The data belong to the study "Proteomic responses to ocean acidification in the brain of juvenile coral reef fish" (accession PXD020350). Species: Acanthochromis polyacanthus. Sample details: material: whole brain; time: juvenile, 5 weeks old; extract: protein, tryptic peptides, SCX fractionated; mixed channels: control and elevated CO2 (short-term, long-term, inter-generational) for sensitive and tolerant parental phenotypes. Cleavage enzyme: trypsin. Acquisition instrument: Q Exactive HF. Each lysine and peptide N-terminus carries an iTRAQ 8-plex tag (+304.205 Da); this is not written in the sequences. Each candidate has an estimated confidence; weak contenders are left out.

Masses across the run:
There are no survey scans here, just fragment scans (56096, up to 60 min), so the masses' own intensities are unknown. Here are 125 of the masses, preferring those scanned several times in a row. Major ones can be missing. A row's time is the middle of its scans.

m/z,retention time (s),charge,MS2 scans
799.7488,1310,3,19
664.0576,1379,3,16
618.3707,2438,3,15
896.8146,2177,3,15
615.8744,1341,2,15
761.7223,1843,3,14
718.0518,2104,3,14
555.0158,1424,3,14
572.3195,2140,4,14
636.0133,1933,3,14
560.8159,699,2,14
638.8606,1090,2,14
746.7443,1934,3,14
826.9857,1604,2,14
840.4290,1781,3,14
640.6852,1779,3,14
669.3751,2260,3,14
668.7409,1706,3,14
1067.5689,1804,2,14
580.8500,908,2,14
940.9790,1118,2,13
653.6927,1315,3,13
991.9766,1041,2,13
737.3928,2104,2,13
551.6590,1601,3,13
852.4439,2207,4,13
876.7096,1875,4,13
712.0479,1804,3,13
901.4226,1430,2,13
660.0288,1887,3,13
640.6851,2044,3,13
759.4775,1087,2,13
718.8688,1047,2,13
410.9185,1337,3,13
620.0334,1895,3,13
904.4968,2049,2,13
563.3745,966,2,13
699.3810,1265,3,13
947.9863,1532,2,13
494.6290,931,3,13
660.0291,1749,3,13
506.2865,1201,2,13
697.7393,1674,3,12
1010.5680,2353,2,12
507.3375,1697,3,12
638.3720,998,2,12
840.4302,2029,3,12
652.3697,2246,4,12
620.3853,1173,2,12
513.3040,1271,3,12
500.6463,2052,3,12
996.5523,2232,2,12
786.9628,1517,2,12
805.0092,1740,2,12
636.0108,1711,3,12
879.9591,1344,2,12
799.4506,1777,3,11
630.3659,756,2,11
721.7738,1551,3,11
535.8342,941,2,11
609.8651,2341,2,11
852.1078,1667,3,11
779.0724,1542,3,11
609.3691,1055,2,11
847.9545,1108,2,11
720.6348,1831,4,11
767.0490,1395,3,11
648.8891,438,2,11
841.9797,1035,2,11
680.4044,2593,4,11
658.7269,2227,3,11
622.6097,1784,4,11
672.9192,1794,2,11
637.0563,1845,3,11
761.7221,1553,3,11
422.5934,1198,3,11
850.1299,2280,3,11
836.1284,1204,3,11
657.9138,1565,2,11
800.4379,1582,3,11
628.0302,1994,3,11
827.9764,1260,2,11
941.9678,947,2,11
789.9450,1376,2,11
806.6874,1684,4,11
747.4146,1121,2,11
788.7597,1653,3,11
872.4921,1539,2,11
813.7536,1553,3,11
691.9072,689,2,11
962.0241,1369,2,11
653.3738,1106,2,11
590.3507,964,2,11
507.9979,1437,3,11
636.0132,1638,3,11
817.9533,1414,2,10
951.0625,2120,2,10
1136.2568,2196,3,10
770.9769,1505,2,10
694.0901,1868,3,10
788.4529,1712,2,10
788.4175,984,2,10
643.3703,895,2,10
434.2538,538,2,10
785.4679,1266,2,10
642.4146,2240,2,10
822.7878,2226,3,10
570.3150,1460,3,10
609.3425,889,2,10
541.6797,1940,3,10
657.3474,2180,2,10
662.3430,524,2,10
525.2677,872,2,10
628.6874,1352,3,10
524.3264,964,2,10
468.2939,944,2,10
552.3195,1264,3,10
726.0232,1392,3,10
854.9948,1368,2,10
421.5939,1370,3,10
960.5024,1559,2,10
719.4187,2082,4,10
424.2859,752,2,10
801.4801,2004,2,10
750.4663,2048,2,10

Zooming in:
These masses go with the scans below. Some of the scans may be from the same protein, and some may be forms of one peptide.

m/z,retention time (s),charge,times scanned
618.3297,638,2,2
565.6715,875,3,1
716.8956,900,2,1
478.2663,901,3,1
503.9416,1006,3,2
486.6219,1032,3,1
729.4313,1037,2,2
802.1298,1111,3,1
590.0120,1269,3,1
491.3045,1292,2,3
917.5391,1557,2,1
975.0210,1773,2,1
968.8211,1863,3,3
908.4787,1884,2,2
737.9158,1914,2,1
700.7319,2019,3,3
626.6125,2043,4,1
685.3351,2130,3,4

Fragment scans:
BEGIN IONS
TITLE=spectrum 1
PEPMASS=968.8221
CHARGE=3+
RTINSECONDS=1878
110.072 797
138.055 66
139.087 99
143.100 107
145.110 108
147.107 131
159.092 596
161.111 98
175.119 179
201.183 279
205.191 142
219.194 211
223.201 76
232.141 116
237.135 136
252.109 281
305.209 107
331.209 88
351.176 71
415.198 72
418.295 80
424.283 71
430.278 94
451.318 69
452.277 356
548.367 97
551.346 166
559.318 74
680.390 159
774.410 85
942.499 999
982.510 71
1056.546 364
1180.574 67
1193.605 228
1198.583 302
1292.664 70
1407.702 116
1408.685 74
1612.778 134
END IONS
Possible peptides:
1. FVESNTSEWLDVHNPATNEVVGR (confident, 99%)
From: Methylmalonate-semialdehyde/malonate-semialdehyde dehydrogenase [acylating], mitochondrial (ALDH6A1, A0A3Q1GPY9)
Fragment annotation: 110.072 is imm. H, 159.092 is imm. W, 175.119 is y1, 232.141 is y2, 237.135 is int VH, 252.109 is int HN, 331.209 is y3, 351.176 is int VHN, 415.198 is int WLD, 424.283 is a1, 430.278 is y4, 452.277 is b1, 551.346 is b2, 559.318 is y5, 680.390 is b3, 774.410 is y7, 942.499 is y9, 982.510 is b6, 1056.546 is y10, 1180.574 is b8-18, 1193.605 is y11, 1198.583 is b8, 1292.664 is y12, 1407.702 is y13, 1612.778 is b11

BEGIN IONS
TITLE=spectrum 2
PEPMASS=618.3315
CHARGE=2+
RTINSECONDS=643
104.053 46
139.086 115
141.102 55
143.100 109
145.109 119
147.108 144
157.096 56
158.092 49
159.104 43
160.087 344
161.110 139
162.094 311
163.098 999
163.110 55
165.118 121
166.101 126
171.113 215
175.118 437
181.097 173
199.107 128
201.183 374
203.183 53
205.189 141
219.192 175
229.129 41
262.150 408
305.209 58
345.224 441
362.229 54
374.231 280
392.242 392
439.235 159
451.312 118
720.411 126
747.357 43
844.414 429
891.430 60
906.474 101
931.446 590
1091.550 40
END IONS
Possible peptides:
1. SPSAEDVAR (confident, 99%)
From: 3-hydroxyisobutyryl-CoA hydrolase (A0A3Q1F8U6)
Fragment annotation: 158.092 is y1-17, 175.118 is y1, 229.129 is y2-17, 305.209 is intact tag, 345.224 is y3, 392.242 is b1, 747.357 is y7, 844.414 is y8, 891.430 is b6

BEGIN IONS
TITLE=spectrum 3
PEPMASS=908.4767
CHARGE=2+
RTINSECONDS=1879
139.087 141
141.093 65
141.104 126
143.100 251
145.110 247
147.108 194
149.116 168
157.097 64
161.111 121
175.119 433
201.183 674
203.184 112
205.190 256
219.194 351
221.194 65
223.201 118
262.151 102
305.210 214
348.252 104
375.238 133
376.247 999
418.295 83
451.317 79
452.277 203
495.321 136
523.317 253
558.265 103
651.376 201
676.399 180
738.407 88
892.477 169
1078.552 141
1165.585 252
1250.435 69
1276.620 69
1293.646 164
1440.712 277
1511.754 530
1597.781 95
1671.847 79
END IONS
Possible peptides:
1. AFQSWSETSILSR (confident, 99%)
From: Methylmalonate-semialdehyde/malonate-semialdehyde dehydrogenase [acylating], mitochondrial (ALDH6A1, A0A3Q1GPY9)
Fragment annotation: 175.119 is y1, 262.151 is y2, 348.252 is a1, 375.238 is y3, 376.247 is b1, 495.321 is a2, 523.317 is b2, 651.376 is b3, 676.399 is y6, 738.407 is b4, 892.477 is y8, 1078.552 is y9, 1165.585 is y10, 1276.620 is y11-17, 1293.646 is y11, 1440.712 is y12

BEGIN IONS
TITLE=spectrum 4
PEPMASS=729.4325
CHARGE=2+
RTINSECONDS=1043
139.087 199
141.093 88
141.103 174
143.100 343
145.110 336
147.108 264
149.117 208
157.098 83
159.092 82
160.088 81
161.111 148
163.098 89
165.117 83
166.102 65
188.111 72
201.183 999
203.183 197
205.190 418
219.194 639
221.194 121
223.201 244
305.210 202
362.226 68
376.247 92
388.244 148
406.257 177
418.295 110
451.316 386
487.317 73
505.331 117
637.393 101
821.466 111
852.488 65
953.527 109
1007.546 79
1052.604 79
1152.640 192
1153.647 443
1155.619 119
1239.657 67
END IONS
Possible peptides:
1. TVTSQWK (confident, 99%)
From: Methylmalonate-semialdehyde/malonate-semialdehyde dehydrogenase [acylating], mitochondrial (ALDH6A1, A0A3Q1GPY9)
Fragment annotation: 159.092 is imm. W, 305.210 is intact tag, 406.257 is b1, 451.316 is y1, 487.317 is b2-18, 505.331 is b2, 637.393 is y2, 821.466 is b5, 852.488 is y4, 953.527 is y5, 1007.546 is b6, 1052.604 is y6

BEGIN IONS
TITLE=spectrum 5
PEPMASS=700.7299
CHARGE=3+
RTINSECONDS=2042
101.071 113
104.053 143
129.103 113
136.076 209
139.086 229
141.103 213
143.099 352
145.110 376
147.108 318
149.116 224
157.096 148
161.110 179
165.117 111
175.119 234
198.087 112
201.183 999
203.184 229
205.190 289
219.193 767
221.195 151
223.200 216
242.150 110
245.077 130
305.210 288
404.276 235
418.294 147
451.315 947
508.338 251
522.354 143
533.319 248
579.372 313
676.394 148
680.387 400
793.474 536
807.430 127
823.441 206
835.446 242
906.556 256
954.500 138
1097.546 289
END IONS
Possible peptides:
1. VEFLIQSGVDEGAK (confident, 99%)
From: Methylmalonate-semialdehyde/malonate-semialdehyde dehydrogenase [acylating], mitochondrial (ALDH6A1, A0A3Q1GPY9)
Fragment annotation: 101.071 is imm. Q, 305.210 is intact tag, 404.276 is b1, 451.315 is y1, 522.354 is y2, 533.319 is b2, 579.372 is y3, 680.387 is b3, 793.474 is b4, 823.441 is y5, 906.556 is b5

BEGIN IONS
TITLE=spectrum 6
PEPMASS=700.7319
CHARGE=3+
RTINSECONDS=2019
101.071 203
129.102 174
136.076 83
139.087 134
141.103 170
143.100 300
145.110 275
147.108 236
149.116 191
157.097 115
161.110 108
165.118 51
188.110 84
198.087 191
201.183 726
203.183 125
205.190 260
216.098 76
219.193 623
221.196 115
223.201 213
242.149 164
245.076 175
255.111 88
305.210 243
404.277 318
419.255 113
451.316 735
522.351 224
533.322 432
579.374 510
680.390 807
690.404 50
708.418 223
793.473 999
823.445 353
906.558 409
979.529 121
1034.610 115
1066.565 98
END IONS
Same precursor as scan 5 and at about the same time. Shared peaks include scan 5's b2, b3, b4, b5, y1, y2, y3 and y5.
Possible peptides:
1. VEFLIQSGVDEGAK (confident, 99%)
From: Methylmalonate-semialdehyde/malonate-semialdehyde dehydrogenase [acylating], mitochondrial (ALDH6A1, A0A3Q1GPY9)
Fragment annotation: 101.071 is imm. Q, 129.102 is int GV-28, 157.097 is int GV, 198.087 is int QS-18, 216.098 is int QS, 242.149 is int IQ, 245.076 is int DE, 305.210 is intact tag, 404.277 is b1, 451.316 is y1, 522.351 is y2, 533.322 is b2, 579.374 is y3, 680.390 is b3, 690.404 is y4-18, 708.418 is y4, 793.473 is b4, 823.445 is y5, 906.558 is b5, 979.529 is y7, 1034.610 is b6, 1066.565 is y8

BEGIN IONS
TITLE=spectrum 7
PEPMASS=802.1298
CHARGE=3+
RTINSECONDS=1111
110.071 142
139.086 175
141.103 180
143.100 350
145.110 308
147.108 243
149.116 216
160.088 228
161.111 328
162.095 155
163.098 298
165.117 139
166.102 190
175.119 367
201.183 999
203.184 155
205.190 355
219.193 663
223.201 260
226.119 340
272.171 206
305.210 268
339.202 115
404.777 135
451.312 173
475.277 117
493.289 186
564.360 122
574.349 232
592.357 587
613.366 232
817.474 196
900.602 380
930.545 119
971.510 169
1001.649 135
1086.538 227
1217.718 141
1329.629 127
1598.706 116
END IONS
Possible peptides:
1. TSVPQIQESETPPVKR (confident, 99%)
From: SURP and G-patch domain containing 1 (A0A3Q1H0S8)
Fragment annotation: 175.119 is y1, 339.202 is int PQI, 475.277 is b2-18, 493.289 is b2, 564.360 is a3, 574.349 is b3-18, 592.357 is b3, 817.474 is b5, 900.602 is y5, 930.545 is b6, 1001.649 is y6, 1217.718 is y8

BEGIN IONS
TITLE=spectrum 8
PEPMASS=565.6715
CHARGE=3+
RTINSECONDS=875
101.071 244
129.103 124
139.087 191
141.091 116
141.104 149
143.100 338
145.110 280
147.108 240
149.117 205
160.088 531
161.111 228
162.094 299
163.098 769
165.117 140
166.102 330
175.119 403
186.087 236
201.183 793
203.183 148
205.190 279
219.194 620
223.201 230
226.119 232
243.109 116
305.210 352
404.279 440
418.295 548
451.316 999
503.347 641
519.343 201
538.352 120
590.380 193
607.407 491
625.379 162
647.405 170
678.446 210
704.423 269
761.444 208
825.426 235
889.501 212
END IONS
Possible peptides:
1. ITAGGGQQAGVK (confident, 99%)
From: Fibrinogen gamma chain (A0A3Q1G0K1)
Fragment annotation: 101.071 is imm. Q, 186.087 is int AGG, 243.109 is int GGQ, 305.210 is intact tag, 418.295 is b1, 451.316 is y1, 519.343 is b2, 590.380 is b3, 607.407 is y3, 647.405 is b4, 678.446 is y4, 704.423 is b5, 761.444 is b6, 889.501 is b7

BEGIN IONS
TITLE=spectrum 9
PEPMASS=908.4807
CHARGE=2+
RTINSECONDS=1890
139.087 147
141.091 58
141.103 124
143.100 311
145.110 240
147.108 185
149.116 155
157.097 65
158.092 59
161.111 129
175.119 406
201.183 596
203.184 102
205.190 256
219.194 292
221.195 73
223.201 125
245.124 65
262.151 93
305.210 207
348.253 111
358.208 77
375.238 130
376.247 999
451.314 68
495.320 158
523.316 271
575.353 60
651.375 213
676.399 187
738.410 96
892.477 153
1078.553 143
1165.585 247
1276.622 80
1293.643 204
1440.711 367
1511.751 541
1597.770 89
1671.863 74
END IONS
The same precursor as scan 3 and at about the same time. The peaks in common include scan 3's y2, y3, y6, y8, y9, y10, y11 and y12.
Possible peptides:
1. AFQSWSETSILSR (confident, 99%)
From: Methylmalonate-semialdehyde/malonate-semialdehyde dehydrogenase [acylating], mitochondrial (ALDH6A1, A0A3Q1GPY9)
Fragment annotation: 158.092 is y1-17, 175.119 is y1, 245.124 is y2-17, 262.151 is y2, 305.210 is intact tag, 348.253 is a1, 358.208 is y3-17, 375.238 is y3, 376.247 is b1, 495.320 is a2, 523.316 is b2, 575.353 is y5, 651.375 is b3, 676.399 is y6, 738.410 is b4, 892.477 is y8, 1078.553 is y9, 1165.585 is y10, 1276.622 is y11-17, 1293.643 is y11, 1440.711 is y12

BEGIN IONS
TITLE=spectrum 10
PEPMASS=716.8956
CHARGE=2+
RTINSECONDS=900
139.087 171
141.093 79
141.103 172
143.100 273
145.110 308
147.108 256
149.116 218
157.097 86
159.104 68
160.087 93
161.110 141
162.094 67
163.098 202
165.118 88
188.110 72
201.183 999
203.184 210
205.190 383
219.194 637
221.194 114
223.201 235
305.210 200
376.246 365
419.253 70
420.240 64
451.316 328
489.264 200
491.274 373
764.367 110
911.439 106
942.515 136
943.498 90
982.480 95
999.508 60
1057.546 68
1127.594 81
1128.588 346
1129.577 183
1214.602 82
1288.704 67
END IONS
Possible peptides:
1. ADGSEFAK (confident, 99%)
From: 3-hydroxyisobutyryl-CoA hydrolase (A0A3Q1F8U6)
Fragment annotation: 305.210 is intact tag, 376.246 is b1, 451.316 is y1, 491.274 is b2, 764.367 is b5, 911.439 is b6, 942.515 is y6, 982.480 is b7, 1057.546 is y7

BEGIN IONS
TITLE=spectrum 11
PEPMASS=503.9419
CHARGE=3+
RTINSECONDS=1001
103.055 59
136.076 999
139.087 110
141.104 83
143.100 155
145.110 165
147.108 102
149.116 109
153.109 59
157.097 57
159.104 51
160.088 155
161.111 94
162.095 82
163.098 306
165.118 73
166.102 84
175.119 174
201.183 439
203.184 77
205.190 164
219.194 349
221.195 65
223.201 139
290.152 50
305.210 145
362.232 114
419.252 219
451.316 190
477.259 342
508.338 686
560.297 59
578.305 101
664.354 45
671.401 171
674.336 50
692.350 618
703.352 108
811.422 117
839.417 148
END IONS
Possible peptides:
1. GDTNFYGK (confident, 99%)
From: Methylmalonate-semialdehyde/malonate-semialdehyde dehydrogenase [acylating], mitochondrial (ALDH6A1, A0A3Q1GPY9)
Fragment annotation: 136.076 is imm. Y, 305.210 is intact tag, 362.232 is b1, 451.316 is y1, 477.259 is b2, 508.338 is y2, 560.297 is b3-18, 578.305 is b3, 664.354 is a4, 671.401 is y3, 674.336 is b4-18, 692.350 is b4, 811.422 is a5, 839.417 is b5

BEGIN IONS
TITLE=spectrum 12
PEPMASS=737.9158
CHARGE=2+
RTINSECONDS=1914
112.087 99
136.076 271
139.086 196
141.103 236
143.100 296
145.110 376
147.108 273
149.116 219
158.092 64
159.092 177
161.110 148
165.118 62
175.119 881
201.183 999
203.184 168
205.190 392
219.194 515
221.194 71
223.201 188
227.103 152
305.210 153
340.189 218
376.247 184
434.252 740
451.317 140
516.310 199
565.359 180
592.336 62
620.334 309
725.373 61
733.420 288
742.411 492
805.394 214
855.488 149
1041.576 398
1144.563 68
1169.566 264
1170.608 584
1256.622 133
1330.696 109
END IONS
Possible peptides:
1. EWLPELVER (confident, 99%)
From: Methylmalonate-semialdehyde/malonate-semialdehyde dehydrogenase [acylating], mitochondrial (ALDH6A1, A0A3Q1GPY9)
Fragment annotation: 112.087 is imm. R-17, 158.092 is y1-17, 159.092 is imm. W, 175.119 is y1, 305.210 is intact tag, 340.189 is int LPE, 434.252 is b1, 516.310 is y4, 592.336 is a2, 620.334 is b2, 725.373 is y6-17, 733.420 is b3, 742.411 is y6, 855.488 is y7, 1041.576 is y8

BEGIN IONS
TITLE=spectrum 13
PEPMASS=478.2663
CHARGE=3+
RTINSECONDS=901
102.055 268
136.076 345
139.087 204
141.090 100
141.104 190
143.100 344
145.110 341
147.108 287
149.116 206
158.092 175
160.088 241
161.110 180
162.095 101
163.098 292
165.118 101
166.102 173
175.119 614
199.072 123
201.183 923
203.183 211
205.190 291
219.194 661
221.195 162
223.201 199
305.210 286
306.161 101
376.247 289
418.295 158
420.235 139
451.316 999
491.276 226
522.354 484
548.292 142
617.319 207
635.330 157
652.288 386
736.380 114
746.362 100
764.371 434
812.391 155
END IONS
Same neutral mass as scan 10, at another charge and at about the same time. Recurring here: that scan's b1, b2, b5 and y1.
Possible peptides:
1. ADGSEFAK (confident, 99%)
From: 3-hydroxyisobutyryl-CoA hydrolase (A0A3Q1F8U6)
Fragment annotation: 102.055 is imm. E, 305.210 is intact tag, 376.247 is b1, 451.316 is y1, 491.276 is b2, 522.354 is y2, 548.292 is b3, 617.319 is b4-18, 635.330 is b4, 736.380 is a5, 746.362 is b5-18, 764.371 is b5

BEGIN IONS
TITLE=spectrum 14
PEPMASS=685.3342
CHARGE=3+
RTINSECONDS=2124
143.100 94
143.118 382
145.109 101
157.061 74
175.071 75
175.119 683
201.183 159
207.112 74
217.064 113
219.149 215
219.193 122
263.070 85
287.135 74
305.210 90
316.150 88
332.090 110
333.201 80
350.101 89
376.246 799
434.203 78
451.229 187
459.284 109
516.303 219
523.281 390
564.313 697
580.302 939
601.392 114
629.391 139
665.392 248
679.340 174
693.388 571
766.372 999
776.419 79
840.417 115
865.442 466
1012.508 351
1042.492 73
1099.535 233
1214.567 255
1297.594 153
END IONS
Possible peptides:
1. MSGVGENSSDPARAESR (tentative, 40%)
From: Nuclear receptor coactivator 2 (A0A3Q1F3V6), if the peptide is right
Fragment annotation: 175.119 is y1, 451.229 is y8^2, 523.281 is b2, 580.302 is b3, 679.340 is p-18^3, 766.372 is y15^2, 865.442 is b6

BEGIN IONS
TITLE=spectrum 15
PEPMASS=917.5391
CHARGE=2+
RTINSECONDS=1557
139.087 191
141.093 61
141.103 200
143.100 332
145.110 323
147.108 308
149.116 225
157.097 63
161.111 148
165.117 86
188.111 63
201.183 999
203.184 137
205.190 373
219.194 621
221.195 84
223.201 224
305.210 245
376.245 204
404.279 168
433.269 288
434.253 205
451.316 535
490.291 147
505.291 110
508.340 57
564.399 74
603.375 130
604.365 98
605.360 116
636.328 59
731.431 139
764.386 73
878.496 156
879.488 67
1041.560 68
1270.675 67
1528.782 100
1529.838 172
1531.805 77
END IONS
Possible peptides:
1. QGIQFYTQIK (confident, 99%)
From: Methylmalonate-semialdehyde/malonate-semialdehyde dehydrogenase [acylating], mitochondrial (ALDH6A1, A0A3Q1GPY9)
Fragment annotation: 305.210 is intact tag, 433.269 is b1, 451.316 is y1, 490.291 is b2, 564.399 is y2, 603.375 is b3, 731.431 is b4, 878.496 is b5, 1041.560 is b6, 1270.675 is b8

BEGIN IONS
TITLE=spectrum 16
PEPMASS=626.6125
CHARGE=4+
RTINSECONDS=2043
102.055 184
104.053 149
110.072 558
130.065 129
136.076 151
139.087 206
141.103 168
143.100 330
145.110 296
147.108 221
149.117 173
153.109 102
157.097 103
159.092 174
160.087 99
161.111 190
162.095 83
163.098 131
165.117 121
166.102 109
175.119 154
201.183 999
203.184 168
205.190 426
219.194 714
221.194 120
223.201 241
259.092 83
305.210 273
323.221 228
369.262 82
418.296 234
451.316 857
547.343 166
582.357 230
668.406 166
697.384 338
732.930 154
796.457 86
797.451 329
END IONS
Possible peptides:
1. KIQDLEEELVDMK picked at isotope +1 (confident, 99%)
From: 3-hydroxyisobutyryl-CoA hydrolase (A0A3Q1F8U6)
Fragment annotation: 102.055 is imm. E, 104.053 is imm. M, 305.210 is intact tag, 369.262 is b1^2, 451.316 is y1, 547.343 is b4^2, 582.357 is y2, 668.406 is b6^2, 697.384 is y3, 732.930 is b7^2, 796.457 is y4, 797.451 is b8^2

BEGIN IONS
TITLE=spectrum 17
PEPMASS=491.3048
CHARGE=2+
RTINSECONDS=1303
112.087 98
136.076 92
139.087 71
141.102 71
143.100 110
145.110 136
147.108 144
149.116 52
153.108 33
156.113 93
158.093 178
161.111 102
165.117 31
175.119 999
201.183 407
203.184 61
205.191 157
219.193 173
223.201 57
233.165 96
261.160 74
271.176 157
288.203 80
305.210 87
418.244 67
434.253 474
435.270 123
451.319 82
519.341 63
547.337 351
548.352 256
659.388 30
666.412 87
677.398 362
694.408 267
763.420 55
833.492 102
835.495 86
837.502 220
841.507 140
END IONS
Possible peptides: none found

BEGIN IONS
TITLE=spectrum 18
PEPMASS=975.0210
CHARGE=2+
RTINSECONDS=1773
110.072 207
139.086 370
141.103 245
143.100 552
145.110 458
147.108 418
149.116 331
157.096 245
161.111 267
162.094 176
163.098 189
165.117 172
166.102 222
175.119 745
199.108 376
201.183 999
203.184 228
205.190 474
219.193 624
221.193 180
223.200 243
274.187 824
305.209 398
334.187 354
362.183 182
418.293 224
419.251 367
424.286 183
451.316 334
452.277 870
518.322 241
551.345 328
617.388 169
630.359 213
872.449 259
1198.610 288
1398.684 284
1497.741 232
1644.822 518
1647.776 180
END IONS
Possible peptides:
1. FVAEGGPEVEAIAAER (fairly confident, 90%)
From: SURP and G-patch domain containing 1 (A0A3Q1H0S8)
Fragment annotation: 175.119 is y1, 424.286 is a1, 452.277 is b1, 551.345 is b2, 630.359 is y6, 1198.610 is y12, 1398.684 is y14, 1497.741 is y15

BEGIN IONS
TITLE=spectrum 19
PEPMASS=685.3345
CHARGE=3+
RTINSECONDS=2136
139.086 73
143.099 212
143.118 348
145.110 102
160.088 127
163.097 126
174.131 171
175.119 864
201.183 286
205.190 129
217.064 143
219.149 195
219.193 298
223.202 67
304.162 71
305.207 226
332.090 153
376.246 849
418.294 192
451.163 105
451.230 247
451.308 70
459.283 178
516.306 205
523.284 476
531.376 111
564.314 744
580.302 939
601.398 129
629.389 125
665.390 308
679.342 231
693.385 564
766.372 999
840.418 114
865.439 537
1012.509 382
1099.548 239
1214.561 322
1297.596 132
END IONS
Possible peptides:
1. MSGVGENSSDPARAESR (doubtful, 30%)
From: Nuclear receptor coactivator 2 (A0A3Q1F3V6), if the peptide is right
Fragment annotation: 175.119 is y1, 451.230 is y8^2, 523.284 is b2, 580.302 is b3, 679.342 is p-18^3, 766.372 is y15^2, 865.439 is b6
Probably co-isolated: AM[Oxidation]GIM[Oxidation]NSFVSDIFER/3 at m/z 685.01, with 304.162 is y2, 564.314 is y4, 693.385 is b4, 1012.509 is y8, 1099.548 is y9

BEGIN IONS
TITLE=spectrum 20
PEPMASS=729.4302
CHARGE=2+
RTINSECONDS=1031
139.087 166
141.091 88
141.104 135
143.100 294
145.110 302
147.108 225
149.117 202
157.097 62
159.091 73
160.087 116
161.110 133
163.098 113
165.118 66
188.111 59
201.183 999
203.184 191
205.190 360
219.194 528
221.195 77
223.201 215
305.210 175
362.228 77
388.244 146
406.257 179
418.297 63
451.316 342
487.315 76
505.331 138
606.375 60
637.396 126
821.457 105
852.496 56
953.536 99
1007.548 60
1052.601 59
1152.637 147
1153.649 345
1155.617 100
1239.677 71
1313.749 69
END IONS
The same precursor as scan 4 and at about the same time. The peaks in common include that scan's b2, b5, b6, y1, y2, y4, y5 and y6.
Possible peptides:
1. TVTSQWK (confident, 99%)
From: Methylmalonate-semialdehyde/malonate-semialdehyde dehydrogenase [acylating], mitochondrial (ALDH6A1, A0A3Q1GPY9)
Fragment annotation: 159.091 is imm. W, 305.210 is intact tag, 406.257 is b1, 451.316 is y1, 487.315 is b2-18, 505.331 is b2, 606.375 is b3, 637.396 is y2, 821.457 is b5, 852.496 is y4, 953.536 is y5, 1007.548 is b6, 1052.601 is y6

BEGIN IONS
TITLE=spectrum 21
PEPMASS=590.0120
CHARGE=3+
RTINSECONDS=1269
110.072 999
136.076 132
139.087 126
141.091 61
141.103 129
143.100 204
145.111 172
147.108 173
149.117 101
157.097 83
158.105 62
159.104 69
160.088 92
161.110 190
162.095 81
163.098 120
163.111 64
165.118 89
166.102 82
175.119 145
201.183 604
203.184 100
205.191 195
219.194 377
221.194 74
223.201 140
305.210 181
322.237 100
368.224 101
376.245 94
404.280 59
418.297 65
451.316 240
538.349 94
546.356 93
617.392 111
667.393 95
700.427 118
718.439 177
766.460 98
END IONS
Possible peptides:
1. AGLATHFVESK (confident, 99%)
From: 3-hydroxyisobutyryl-CoA hydrolase (A0A3Q1F8U6)
Fragment annotation: 110.072 is imm. H, 305.210 is intact tag, 451.316 is y1, 538.349 is y2, 546.356 is b3, 617.392 is b4, 667.393 is y3, 700.427 is b5-18, 718.439 is b5, 766.460 is y4

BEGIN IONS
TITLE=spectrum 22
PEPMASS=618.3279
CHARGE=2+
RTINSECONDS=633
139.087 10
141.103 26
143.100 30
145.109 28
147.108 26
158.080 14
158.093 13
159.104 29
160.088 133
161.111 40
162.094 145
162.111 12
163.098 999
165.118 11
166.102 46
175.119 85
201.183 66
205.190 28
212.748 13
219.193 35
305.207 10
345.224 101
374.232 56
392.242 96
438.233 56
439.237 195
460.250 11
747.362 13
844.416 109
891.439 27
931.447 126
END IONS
The same precursor as scan 2 and at about the same time. The peaks in common include that scan's b1, b6, y1, y3, y7 and y8.
Possible peptides:
1. SPSAEDVAR (confident, 99%)
From: 3-hydroxyisobutyryl-CoA hydrolase (A0A3Q1F8U6)
Fragment annotation: 158.093 is y1-17, 175.119 is y1, 345.224 is y3, 392.242 is b1, 460.250 is y4, 747.362 is y7, 844.416 is y8, 891.439 is b6

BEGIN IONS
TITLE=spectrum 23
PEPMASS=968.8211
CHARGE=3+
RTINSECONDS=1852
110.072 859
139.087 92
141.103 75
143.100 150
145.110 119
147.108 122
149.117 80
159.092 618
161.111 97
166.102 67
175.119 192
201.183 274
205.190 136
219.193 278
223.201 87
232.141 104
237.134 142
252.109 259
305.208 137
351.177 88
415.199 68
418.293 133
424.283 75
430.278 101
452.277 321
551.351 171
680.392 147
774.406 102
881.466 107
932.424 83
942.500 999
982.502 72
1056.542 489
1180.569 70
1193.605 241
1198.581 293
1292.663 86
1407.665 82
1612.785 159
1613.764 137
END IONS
The same precursor as scan 1 and at about the same time. The peaks in common include that scan's y1, y2, y4, y7, y9, y10, y11 and y12.
Possible peptides:
1. FVESNTSEWLDVHNPATNEVVGR (confident, 99%)
From: Methylmalonate-semialdehyde/malonate-semialdehyde dehydrogenase [acylating], mitochondrial (ALDH6A1, A0A3Q1GPY9)
Fragment annotation: 110.072 is imm. H, 159.092 is imm. W, 175.119 is y1, 232.141 is y2, 237.134 is int VH, 252.109 is int HN, 351.177 is int VHN, 415.199 is int WLD, 424.283 is a1, 430.278 is y4, 452.277 is b1, 551.351 is b2, 680.392 is b3, 774.406 is y7, 881.466 is b5, 942.500 is y9, 982.502 is b6, 1056.542 is y10, 1180.569 is b8-18, 1193.605 is y11, 1198.581 is b8, 1292.663 is y12, 1612.785 is b11

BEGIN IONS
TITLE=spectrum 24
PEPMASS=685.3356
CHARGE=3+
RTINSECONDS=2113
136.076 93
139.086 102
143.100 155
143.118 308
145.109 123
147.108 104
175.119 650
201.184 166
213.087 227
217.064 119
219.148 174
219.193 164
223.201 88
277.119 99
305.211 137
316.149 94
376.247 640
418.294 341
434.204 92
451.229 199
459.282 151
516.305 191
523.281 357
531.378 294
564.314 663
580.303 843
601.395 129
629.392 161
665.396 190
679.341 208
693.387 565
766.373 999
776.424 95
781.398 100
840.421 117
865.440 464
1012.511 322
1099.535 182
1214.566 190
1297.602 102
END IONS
Possible peptides:
1. MSGVGENSSDPARAESR (doubtful, 25%)
From: Nuclear receptor coactivator 2 (A0A3Q1F3V6), if the peptide is right
Fragment annotation: 175.119 is y1, 305.211 is intact tag, 451.229 is y8^2, 523.281 is b2, 580.303 is b3, 679.341 is p-18^3, 766.373 is y15^2, 865.440 is b6
Probably co-isolated: AM[Oxidation]GIM[Oxidation]NSFVSDIFER/3 at m/z 685.01, with 564.314 is y4, 693.387 is b4, 840.421 is b5, 1012.511 is y8, 1099.535 is y9

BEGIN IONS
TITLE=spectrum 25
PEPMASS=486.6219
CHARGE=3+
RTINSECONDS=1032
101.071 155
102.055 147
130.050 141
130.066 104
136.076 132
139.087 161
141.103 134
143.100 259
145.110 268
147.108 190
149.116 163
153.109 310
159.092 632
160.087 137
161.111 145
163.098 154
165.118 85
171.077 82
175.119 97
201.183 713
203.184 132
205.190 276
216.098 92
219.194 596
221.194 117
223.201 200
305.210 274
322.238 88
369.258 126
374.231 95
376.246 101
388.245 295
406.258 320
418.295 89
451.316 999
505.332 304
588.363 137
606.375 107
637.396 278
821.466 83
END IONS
The same neutral mass as scan 20, at another charge and at about the same time. Recurring here: scan 20's b1, b2, b3, b5, y1 and y2.
Possible peptides:
1. TVTSQWK (confident, 99%)
From: Methylmalonate-semialdehyde/malonate-semialdehyde dehydrogenase [acylating], mitochondrial (ALDH6A1, A0A3Q1GPY9)
Fragment annotation: 101.071 is imm. Q, 159.092 is imm. W, 305.210 is intact tag, 406.258 is b1, 451.316 is y1, 505.332 is b2, 588.363 is b3-18, 606.375 is b3, 637.396 is y2, 821.466 is b5

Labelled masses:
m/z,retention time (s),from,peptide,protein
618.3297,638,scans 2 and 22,SPSAEDVAR,3-hydroxyisobutyryl-CoA hydrolase (A0A3Q1F8U6)
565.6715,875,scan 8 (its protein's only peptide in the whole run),ITAGGGQQAGVK,Fibrinogen gamma chain (A0A3Q1G0K1) (rests on one peptide)
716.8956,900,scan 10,ADGSEFAK,3-hydroxyisobutyryl-CoA hydrolase (A0A3Q1F8U6)
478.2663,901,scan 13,ADGSEFAK,3-hydroxyisobutyryl-CoA hydrolase (A0A3Q1F8U6)
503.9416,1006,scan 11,GDTNFYGK,ALDH6A1
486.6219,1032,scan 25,TVTSQWK,ALDH6A1
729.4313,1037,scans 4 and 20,TVTSQWK,ALDH6A1
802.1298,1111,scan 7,TSVPQIQESETPPVKR,SURP and G-patch domain containing 1 (A0A3Q1H0S8)
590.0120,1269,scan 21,AGLATHFVESK,3-hydroxyisobutyryl-CoA hydrolase (A0A3Q1F8U6)
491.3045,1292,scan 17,unknown,-
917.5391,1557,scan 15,QGIQFYTQIK,ALDH6A1
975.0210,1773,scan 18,FVAEGGPEVEAIAAER,SURP and G-patch domain containing 1 (A0A3Q1H0S8)
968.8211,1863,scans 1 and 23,FVESNTSEWLDVHNPATNEVVGR,ALDH6A1
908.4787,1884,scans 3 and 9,AFQSWSETSILSR,ALDH6A1
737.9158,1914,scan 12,EWLPELVER,ALDH6A1
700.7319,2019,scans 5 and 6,VEFLIQSGVDEGAK,ALDH6A1
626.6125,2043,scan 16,KIQDLEEELVDMK picked at isotope +1,3-hydroxyisobutyryl-CoA hydrolase (A0A3Q1F8U6)
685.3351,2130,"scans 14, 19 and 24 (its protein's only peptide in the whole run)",MSGVGENSSDPARAESR (only a guess),"Nuclear receptor coactivator 2 (A0A3Q1F3V6), if the peptide is right (rests on one peptide)"

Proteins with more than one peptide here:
- Scans 1, 3, 4, 5, 6, 9, 11, 12, 15, 20, 23 and 25: 7 peptides of Methylmalonate-semialdehyde/malonate-semialdehyde dehydrogenase [acylating], mitochondrial (ALDH6A1, A0A3Q1GPY9). These scans cover residues 40-62, 81-93, 323-331, 359-372 and 485-509 of its 527 residues.
- Scans 2, 10, 13, 16, 21 and 22: 4 peptides of 3-hydroxyisobutyryl-CoA hydrolase (A0A3Q1F8U6). These scans cover residues 187-219 and 259-266 of its 359 residues.
- Scans 7 and 18: 2 peptides of SURP and G-patch domain containing 1 (A0A3Q1H0S8). These scans cover residues 273-288 and 356-371 of its 639 residues.